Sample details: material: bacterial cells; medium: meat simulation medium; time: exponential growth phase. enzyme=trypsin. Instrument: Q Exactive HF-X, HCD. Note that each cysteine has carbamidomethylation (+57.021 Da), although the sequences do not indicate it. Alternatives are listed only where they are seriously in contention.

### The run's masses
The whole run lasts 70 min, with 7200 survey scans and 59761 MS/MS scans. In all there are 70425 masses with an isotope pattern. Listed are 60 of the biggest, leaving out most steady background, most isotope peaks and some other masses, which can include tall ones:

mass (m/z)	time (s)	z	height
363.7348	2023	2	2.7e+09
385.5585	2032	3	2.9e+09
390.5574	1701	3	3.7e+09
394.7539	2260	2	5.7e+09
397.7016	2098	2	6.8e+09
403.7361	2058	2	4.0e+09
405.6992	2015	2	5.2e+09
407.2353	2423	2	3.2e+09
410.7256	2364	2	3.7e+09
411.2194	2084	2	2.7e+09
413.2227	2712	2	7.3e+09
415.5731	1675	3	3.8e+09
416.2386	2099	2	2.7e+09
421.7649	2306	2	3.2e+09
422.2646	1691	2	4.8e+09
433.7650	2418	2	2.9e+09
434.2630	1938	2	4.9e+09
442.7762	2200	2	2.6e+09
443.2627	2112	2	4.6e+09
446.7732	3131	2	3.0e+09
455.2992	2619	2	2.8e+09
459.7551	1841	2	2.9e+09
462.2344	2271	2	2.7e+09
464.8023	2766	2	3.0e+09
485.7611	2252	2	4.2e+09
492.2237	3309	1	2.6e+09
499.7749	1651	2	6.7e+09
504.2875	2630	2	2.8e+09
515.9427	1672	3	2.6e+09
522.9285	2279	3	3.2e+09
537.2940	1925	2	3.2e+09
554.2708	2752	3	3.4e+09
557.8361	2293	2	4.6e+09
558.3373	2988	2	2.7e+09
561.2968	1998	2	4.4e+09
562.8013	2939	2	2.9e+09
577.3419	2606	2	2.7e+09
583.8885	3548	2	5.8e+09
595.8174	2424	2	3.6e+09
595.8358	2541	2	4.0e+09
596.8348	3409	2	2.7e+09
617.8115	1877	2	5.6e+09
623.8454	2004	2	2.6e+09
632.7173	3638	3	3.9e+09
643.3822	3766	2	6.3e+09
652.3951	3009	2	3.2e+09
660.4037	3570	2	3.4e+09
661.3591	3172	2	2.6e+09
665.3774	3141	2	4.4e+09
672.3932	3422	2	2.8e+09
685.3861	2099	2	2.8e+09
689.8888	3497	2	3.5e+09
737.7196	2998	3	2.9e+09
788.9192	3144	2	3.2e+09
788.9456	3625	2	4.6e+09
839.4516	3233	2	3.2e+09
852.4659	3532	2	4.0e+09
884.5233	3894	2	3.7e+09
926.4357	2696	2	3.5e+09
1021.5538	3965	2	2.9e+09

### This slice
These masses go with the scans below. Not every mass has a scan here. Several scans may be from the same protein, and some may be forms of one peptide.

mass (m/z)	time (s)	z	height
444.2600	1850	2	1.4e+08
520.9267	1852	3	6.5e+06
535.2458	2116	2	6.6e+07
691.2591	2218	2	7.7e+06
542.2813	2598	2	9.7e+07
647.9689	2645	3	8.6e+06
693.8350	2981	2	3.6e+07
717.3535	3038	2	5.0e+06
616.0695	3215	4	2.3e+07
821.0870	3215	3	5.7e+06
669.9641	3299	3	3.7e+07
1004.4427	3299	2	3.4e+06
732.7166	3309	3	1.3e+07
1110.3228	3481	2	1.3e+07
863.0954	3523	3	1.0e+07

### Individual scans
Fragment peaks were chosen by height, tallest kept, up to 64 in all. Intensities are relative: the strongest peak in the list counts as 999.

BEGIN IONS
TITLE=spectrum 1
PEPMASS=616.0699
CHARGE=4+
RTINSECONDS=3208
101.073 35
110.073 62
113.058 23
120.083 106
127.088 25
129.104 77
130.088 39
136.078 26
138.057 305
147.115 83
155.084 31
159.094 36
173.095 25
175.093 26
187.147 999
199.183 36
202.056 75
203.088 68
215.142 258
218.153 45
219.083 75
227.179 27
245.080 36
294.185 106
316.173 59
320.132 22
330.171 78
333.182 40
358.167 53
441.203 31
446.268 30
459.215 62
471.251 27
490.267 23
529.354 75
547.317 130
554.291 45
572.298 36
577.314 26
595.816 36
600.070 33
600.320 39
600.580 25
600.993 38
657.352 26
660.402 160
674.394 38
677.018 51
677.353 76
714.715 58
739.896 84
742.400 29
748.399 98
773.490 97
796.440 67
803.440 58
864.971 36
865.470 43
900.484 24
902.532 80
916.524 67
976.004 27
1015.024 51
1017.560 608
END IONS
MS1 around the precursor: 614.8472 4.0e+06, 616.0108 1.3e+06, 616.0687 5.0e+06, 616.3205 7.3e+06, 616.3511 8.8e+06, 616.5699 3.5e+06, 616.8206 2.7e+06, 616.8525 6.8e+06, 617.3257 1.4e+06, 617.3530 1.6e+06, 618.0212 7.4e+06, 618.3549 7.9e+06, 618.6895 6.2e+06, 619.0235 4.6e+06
Annotation: 147.115: y1 | 294.185: y2 | 739.896: y12++ | 796.440: y13++ | 864.971: y14++ | 900.484: y15++ | 1015.024: y17++ | 677.018: y17+++ | 714.715: y18+++ | 748.399: y19+++ | 219.083: b2 | 320.132: b3 | 129.104: y1-H2O | 130.088: y1-NH3 | 657.352: y11-H2O++ | 155.084: b2-CH4SO | 600.070: prec-CH4SO++++ | 101.073: imm Q | 110.073: imm H | 120.083: imm F | 600.320: prec-CH4SO++++ isotope | 677.353: y17+++ isotope | 865.470: y14++ isotope
Proposed sequence: AM[+15.9949]TLNDAHIFVRPDQIAEEFK, probable, 90%
Apparently also in the isolation window: TIDELITLDAK [z=2] - 215.142: b2 | 218.153: y2 | 330.171: b3 | 333.182: y3 | 446.268: y4 | 459.215: b4 | 547.317: y5 | 572.298: b5 | 660.402: y6 | 773.490: y7 | 902.532: y8 | 1017.560: y9

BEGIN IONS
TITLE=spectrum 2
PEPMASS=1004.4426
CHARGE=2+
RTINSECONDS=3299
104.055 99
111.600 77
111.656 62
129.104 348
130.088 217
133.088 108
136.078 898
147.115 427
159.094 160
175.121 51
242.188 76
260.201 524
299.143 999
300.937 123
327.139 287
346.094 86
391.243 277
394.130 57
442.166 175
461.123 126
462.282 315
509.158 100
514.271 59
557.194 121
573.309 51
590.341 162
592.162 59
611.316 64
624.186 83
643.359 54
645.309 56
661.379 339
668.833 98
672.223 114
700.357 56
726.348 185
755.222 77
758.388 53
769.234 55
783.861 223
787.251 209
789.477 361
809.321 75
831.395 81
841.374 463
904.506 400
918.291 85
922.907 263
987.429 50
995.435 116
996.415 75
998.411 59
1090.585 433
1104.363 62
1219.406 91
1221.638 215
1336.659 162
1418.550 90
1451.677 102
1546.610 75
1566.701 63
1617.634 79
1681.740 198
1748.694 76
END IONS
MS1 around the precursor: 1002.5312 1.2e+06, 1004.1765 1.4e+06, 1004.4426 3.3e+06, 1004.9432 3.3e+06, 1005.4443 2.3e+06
Annotation: 147.115: y1 | 260.201: y2 | 391.243: y3 | 462.282: y4 | 590.341: y5 | 661.379: y6 | 789.477: y7 | 904.506: y8 | 1090.585: y9 | 1221.638: y10 | 611.316: y10++ | 1336.659: y11 | 668.833: y11++ | 1451.677: y12 | 726.348: y12++ | 1566.701: y13 | 783.861: y13++ | 1681.740: y14 | 841.374: y14++ | 922.907: y15++ | 327.139: b2 | 442.166: b3 | 557.194: b4 | 672.223: b5 | 787.251: b6 | 918.291: b7 | 1219.406: b9 | 1418.550: b11 | 1546.610: b12 | 1617.634: b13 | 809.321: b13++ | 1748.694: b14 | 129.104: y1-H2O | 130.088: y1-NH3 | 242.188: y2-H2O | 573.309: y5-NH3 | 769.234: b6-H2O | 299.143: a2 | 995.435: prec-H2O++ | 346.094: int DDD | 394.130: int YDD | 461.123: int DDDD | 509.158: int YDDD | 104.055: imm M | 136.078: imm Y | 159.094: imm W
Proposed sequence: YYDDDDMWDKAQAMLK, secure, 99%

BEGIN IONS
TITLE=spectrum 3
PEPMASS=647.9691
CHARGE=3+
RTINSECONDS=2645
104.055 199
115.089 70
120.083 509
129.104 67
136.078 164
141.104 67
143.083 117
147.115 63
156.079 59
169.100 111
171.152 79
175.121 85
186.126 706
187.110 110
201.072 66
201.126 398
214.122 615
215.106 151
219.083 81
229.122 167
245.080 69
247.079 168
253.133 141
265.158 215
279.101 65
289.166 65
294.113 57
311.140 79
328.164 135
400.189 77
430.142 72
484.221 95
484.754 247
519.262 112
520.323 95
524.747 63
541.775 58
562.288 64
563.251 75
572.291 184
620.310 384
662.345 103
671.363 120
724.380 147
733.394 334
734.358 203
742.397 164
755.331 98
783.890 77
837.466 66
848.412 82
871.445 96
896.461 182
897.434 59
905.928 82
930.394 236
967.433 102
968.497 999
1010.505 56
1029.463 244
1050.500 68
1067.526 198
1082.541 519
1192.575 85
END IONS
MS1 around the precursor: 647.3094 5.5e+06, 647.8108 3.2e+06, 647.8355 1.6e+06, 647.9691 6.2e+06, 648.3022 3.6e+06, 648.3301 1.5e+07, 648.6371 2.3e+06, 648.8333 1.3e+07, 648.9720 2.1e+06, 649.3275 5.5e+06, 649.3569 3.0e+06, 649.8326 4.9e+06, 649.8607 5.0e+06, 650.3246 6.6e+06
Annotation: 156.079: y1 | 253.133: y2 | 562.288: y9++ | 662.345: y11++ | 783.890: y13++ | 848.412: y14++ | 905.928: y15++ | 247.079: b2 | 219.083: a2 | 104.055: imm M
Proposed sequence: MDENESLVLRPMNCPH, probable, 90%

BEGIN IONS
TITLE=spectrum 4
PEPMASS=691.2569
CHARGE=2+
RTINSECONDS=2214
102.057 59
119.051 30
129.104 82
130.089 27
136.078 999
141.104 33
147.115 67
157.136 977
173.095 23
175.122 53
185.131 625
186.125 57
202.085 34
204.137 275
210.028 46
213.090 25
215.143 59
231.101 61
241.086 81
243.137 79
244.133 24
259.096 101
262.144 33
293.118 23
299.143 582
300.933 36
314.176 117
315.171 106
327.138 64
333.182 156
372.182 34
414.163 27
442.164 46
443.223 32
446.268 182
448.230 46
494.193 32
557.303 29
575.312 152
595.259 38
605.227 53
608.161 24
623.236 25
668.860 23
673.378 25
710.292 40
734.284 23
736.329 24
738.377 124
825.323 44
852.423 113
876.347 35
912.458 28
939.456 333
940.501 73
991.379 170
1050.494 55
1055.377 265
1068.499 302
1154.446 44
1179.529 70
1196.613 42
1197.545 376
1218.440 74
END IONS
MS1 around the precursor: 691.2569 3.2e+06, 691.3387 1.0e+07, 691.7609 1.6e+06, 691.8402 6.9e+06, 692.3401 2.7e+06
Compared with scan 2, the neutral mass is about 626.37 Da lighter. Shared peaks include scan 2's b2, b3 and y1. Shifted by that mass: scan 2's y10 to 595.259 (y4 here), y11 to 710.292 (y5 here), y12 to 825.323 (y6 here), y14 to 1055.377 (y8 here).
Annotation: 147.115: y1 | 262.144: y2 | 448.230: y3 | 595.259: y4 | 710.292: y5 | 825.323: y6 | 1055.377: y8 | 1218.440: y9 | 327.138: b2 | 442.164: b3 | 129.104: y1-H2O | 130.089: y1-NH3 | 244.133: y2-H2O | 876.347: y7-CH4SO | 991.379: y8-CH4SO | 1154.446: y9-CH4SO | 299.143: a2 | 136.078: imm Y
Proposed sequence: YYDDDDM[+15.9949]WDK, secure, 99%

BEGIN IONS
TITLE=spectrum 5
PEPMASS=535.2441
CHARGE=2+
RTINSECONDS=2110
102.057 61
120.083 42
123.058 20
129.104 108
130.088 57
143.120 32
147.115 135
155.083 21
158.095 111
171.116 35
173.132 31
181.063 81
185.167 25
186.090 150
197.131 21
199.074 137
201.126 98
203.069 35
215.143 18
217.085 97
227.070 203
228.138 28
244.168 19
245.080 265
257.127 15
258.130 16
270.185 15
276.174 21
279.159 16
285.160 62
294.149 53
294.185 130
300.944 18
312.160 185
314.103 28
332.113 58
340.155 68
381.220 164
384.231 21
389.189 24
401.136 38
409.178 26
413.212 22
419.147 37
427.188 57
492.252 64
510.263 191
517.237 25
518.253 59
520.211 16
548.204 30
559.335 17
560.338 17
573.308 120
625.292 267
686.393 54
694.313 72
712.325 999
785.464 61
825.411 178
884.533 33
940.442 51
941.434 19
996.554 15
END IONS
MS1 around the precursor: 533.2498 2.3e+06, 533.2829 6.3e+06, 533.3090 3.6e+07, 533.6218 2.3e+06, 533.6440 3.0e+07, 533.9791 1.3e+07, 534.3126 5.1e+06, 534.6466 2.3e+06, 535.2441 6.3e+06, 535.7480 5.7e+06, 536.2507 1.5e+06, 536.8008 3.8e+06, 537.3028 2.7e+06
Annotation: 147.115: y1 | 294.185: y2 | 381.220: y3 | 510.263: y4 | 625.292: y5 | 712.325: y6 | 825.411: y7 | 413.212: y7++ | 940.442: y8 | 245.080: b2 | 129.104: y1-H2O | 130.088: y1-NH3 | 276.174: y2-H2O | 492.252: y4-H2O | 694.313: y6-H2O | 227.070: b2-H2O | 340.155: b3-H2O | 427.188: b4-H2O | 102.057: a1 | 217.085: a2 | 173.132: int IS-CO | 201.126: int IS | 203.069: int SD | 314.103: int SDE-H2O | 332.113: int SDE | 419.147: int SDES | 120.083: imm F
Proposed sequence: EDISDESFK, secure, 99%

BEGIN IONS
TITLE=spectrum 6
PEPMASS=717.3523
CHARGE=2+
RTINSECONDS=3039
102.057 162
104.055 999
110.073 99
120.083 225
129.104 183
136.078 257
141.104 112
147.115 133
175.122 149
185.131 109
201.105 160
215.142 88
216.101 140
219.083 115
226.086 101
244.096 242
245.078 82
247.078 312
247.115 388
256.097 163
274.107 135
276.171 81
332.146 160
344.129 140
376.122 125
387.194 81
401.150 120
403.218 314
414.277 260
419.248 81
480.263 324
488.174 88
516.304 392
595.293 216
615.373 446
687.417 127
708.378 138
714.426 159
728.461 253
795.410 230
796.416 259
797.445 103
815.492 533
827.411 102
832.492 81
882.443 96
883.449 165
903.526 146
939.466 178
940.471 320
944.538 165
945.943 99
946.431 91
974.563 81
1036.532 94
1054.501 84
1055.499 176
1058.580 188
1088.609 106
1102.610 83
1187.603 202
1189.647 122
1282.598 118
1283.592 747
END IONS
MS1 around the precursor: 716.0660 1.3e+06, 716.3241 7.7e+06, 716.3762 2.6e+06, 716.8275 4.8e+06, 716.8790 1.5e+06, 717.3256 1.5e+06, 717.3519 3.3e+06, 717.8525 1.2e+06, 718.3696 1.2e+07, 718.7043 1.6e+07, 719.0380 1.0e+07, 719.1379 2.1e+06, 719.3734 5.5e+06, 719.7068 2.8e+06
Annotation: 247.115: y2 | 403.218: y3 | 516.304: y4 | 615.373: y5 | 728.461: y6 | 815.492: y7 | 944.538: y8 | 1058.580: y9 | 247.078: b2 | 376.122: b3 | 219.083: a2 | 102.057: imm E | 104.055: imm M
Proposed sequence: MDENESLVLRPM, secure, 99%

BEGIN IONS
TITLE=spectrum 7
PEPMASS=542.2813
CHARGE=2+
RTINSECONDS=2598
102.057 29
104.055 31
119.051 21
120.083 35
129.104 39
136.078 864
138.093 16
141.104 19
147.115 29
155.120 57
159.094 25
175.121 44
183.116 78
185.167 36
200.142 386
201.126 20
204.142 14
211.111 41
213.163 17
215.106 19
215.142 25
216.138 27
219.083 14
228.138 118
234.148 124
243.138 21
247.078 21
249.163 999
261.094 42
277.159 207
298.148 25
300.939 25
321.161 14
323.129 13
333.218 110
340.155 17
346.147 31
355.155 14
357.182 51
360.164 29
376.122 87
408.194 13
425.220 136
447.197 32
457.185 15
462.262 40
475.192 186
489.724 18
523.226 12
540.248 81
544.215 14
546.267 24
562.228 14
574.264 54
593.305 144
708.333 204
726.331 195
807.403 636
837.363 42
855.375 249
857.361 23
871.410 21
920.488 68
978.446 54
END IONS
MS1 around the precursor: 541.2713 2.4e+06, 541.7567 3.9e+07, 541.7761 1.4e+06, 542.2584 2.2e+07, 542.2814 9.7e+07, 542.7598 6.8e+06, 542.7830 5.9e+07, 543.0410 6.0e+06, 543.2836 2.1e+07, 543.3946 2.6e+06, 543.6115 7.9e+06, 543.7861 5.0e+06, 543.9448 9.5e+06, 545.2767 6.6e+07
Annotation: 147.115: y1 | 234.148: y2 | 333.218: y3 | 462.262: y4 | 593.305: y5 | 708.333: y6 | 807.403: y7 | 920.488: y8 | 277.159: b2 | 129.104: y1-H2O | 216.138: y2-H2O | 249.163: a2 | 185.167: int IV-CO | 213.163: int IV | 215.106: int VD | 219.083: int DM-CO | 247.078: int DM | 261.094: int ME | 346.147: int VDM | 360.164: int MEV | 376.122: int DME | 447.197: int MEVS | 475.192: int VDME | 102.057: imm E | 104.055: imm M | 136.078: imm Y
Proposed sequence: YIVDMEVSK, secure, 99%

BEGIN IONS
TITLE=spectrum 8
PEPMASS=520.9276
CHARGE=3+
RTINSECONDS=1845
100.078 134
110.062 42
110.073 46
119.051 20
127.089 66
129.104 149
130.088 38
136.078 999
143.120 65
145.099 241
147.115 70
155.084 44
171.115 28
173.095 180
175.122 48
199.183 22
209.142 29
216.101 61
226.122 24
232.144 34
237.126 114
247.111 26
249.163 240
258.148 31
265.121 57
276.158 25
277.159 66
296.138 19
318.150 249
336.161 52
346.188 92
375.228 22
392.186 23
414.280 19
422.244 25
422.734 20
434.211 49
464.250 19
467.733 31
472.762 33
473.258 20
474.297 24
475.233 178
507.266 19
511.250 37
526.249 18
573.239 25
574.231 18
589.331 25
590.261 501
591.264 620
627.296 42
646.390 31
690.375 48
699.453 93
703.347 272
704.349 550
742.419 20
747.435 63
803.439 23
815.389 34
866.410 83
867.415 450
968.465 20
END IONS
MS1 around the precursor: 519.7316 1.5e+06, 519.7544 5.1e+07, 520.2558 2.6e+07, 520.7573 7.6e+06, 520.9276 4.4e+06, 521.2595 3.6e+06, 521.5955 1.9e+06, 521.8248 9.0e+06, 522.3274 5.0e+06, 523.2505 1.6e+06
Annotation: 147.115: y1 | 276.158: y2 | 375.228: y3 | 474.297: y4 | 589.331: y5 | 690.375: y6 | 467.733: y8++ | 171.115: b2 | 258.148: b3 | 526.249: b5 | 627.296: b6 | 129.104: y1-H2O | 130.088: y1-NH3 | 143.120: a2 | 110.073: imm H
Proposed sequence: VASHMTPM[+15.9949]TDVVEK, probable, 90%
Apparently also in the isolation window: ATYLDENGR [z=2] - 173.095: b2 | 175.122: y1 | 232.144: y2 | 336.161: b3 | 346.188: y3 | 475.233: y4 | 590.261: y5 | 703.347: y6 | 866.410: y7

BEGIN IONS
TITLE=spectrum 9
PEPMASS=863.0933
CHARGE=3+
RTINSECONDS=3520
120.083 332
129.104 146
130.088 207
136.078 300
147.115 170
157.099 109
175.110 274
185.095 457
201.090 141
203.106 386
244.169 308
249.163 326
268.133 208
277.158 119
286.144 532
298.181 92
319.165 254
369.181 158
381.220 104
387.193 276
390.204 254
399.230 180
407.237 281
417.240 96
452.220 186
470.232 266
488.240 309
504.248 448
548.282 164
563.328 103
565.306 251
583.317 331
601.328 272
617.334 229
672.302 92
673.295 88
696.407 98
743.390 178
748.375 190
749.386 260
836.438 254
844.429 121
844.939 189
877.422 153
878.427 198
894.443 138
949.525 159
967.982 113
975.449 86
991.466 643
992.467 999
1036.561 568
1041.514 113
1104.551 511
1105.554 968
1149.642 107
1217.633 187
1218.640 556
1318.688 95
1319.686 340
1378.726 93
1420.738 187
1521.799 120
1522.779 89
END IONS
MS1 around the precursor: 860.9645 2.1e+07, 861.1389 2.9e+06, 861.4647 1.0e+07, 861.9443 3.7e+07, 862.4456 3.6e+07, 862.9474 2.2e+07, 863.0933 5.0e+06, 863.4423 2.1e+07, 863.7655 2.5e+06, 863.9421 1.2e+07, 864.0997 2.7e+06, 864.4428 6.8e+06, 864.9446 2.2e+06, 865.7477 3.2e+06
Annotation: 147.115: y1 | 894.443: y16++ | 1041.514: y18++ | 277.158: b2 | 130.088: y1-NH3 | 743.390: y7-CH4SO | 452.220: y8-NH3++ | 991.466: b18-NH3++ | 249.163: a2 | 120.083: imm F | 136.078: imm Y
Proposed sequence: IYGTAFFSQTDLDAHLAM[+15.9949]LEEAK, uncertain, 60% or anything else, uncertain, 40%

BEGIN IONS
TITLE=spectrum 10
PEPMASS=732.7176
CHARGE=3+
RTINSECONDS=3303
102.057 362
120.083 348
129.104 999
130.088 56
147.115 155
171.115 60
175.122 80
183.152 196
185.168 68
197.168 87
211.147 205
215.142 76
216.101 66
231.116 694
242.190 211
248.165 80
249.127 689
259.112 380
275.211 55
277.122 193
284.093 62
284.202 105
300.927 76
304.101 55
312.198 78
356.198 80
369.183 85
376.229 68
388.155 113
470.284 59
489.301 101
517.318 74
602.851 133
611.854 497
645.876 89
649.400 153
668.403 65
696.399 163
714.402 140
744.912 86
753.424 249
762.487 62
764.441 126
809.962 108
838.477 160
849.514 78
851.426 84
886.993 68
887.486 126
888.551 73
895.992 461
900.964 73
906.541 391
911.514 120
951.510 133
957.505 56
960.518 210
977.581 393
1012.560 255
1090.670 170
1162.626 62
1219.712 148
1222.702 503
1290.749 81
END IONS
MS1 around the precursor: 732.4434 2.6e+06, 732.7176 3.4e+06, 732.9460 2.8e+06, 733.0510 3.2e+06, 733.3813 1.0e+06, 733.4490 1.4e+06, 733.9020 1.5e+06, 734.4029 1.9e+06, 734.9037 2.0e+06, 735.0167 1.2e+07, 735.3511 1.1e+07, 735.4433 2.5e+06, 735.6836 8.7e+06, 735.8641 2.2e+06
Annotation: 147.115: y1 | 275.211: y2 | 649.400: y6 | 762.487: y7 | 849.514: y8 | 906.541: y9 | 977.581: y10 | 489.301: y10++ | 1090.670: y11 | 1219.712: y12 | 1290.749: y13 | 645.876: y13++ | 696.399: y14++ | 753.424: y15++ | 809.962: y16++ | 838.477: y17++ | 895.992: y18++ | 960.518: y19++ | 277.122: b2 | 129.104: y1-H2O | 130.088: y1-NH3 | 744.912: y15-NH3++ | 886.993: y18-H2O++ | 887.486: y18-NH3++ | 951.510: y19-H2O++ | 259.112: b2-H2O | 388.155: b3-H2O | 102.057: a1 | 249.127: a2 | 171.115: int GL | 216.101: int NT | 242.190: int LK | 120.083: imm F
Proposed sequence: EFEN[+0.9840]GLNTAEIAGSISSSLKK, secure, 99%

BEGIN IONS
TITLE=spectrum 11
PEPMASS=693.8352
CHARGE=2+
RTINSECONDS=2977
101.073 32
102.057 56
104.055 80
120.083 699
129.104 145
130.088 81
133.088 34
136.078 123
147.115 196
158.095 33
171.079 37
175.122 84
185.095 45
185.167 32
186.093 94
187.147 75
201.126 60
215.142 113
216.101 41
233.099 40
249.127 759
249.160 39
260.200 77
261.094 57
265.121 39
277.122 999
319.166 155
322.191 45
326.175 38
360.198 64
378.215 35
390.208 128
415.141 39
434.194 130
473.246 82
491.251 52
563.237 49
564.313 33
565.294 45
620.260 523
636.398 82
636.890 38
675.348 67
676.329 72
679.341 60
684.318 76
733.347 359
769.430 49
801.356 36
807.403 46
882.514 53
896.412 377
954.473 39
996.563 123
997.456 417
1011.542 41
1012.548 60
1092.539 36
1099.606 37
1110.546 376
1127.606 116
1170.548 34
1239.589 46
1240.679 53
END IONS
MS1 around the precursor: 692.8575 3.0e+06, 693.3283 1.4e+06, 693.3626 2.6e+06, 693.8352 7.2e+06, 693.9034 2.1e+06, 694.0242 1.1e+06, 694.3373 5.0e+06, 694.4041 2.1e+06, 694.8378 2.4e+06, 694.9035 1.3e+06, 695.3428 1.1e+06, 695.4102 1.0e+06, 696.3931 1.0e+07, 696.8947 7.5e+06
Annotation: 147.115: y1 | 319.166: y3 | 434.194: y4 | 563.237: y5 | 620.260: y6 | 733.347: y7 | 896.412: y8 | 997.456: y9 | 1110.546: y10 | 1239.589: y11 | 277.122: b2 | 390.208: b3 | 491.251: b4 | 129.104: y1-H2O | 130.088: y1-NH3 | 1092.539: y10-H2O | 473.246: b4-H2O | 249.127: a2 | 187.147: int LT-CO | 215.142: int LT | 265.121: int TY | 102.057: imm E | 120.083: imm F | 136.078: imm Y
Proposed sequence: FELTYIGEDGDK, secure, 99%
Apparently also in the isolation window: DRVIVEGINMIK [z=2] - 260.200: y2 | 769.430: b7 | 882.514: b8 | 996.563: b9 | 1127.606: b10

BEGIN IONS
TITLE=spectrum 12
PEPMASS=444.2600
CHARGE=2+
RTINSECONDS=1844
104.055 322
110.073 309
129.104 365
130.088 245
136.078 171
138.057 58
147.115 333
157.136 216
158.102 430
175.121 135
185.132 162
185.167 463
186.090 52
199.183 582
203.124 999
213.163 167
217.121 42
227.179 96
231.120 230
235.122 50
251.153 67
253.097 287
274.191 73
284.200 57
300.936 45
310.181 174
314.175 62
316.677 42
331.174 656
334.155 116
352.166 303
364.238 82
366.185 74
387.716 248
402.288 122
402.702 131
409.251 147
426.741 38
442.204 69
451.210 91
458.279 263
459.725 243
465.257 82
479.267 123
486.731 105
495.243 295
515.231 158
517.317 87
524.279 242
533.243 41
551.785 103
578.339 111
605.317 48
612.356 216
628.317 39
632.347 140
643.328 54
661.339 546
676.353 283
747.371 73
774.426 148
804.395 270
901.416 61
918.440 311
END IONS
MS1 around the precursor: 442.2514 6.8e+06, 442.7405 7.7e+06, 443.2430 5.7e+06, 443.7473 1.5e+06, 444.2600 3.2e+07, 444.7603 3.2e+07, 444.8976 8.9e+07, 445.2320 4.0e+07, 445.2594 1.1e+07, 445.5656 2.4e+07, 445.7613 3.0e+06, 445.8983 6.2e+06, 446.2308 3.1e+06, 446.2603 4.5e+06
Annotation: 147.115: y1 | 310.181: y2 | 409.251: y3 | 524.279: y4 | 661.339: y5 | 331.174: y5++ | 774.426: y6 | 387.716: y6++ | 227.179: b2 | 364.238: b3 | 479.267: b4 | 578.339: b5 | 129.104: y1-H2O | 130.088: y1-NH3 | 643.328: y5-H2O | 199.183: a2 | 352.166: int HDV | 366.185: int LHD | 515.231: int HDVY | 110.073: imm H | 136.078: imm Y
Proposed sequence: LLHDVYK, secure, 99%
Apparently also in the isolation window: MVIANGDDDKVR [z=3] - 175.121: y1 | 231.120: b2 | 274.191: y2 | 402.288: y3 | 517.317: y4 | 632.347: y5 | 747.371: y6 | 804.395: y7 | 918.440: y8

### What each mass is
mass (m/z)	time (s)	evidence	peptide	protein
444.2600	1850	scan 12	LLHDVYK	thrS
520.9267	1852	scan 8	VASHMTPM[+15.9949]TDVVEK	Putative D-methionine-binding lipoprotein MetQ (A0A1D2LW49)
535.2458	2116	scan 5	EDISDESFK	thrS
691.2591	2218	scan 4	YYDDDDM[+15.9949]WDK	thrS
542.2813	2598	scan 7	YIVDMEVSK	thrS
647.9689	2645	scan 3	MDENESLVLRPMNCPH	thrS
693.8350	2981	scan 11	FELTYIGEDGDK	thrS
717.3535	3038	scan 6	MDENESLVLRPM	thrS
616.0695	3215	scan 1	AM[+15.9949]TLNDAHIFVRPDQIAEEFK	thrS
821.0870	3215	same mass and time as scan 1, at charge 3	AM[+15.9949]TLNDAHIFVRPDQIAEEFK	thrS
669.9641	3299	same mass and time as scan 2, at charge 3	YYDDDDMWDKAQAMLK	thrS
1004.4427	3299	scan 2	YYDDDDMWDKAQAMLK	thrS
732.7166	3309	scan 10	EFEN[+0.9840]GLNTAEIAGSISSSLKK	thrS
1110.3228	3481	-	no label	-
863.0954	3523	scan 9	IYGTAFFSQTDLDAHLAM[+15.9949]LEEAK (uncertain)	thrS, if the peptide is right

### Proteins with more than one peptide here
- Scans 1, 2, 3, 4, 5, 6, 7, 10, 11 and 12: 10 peptides of Threonine--tRNA ligase (thrS, A0A2X0S0J4). These scans cover residues 12-32, 109-117, 277-285, 320-335, 377-397, 402-408, 430-445 and 496-507 of its 640 residues. Scan 9 may belong here too.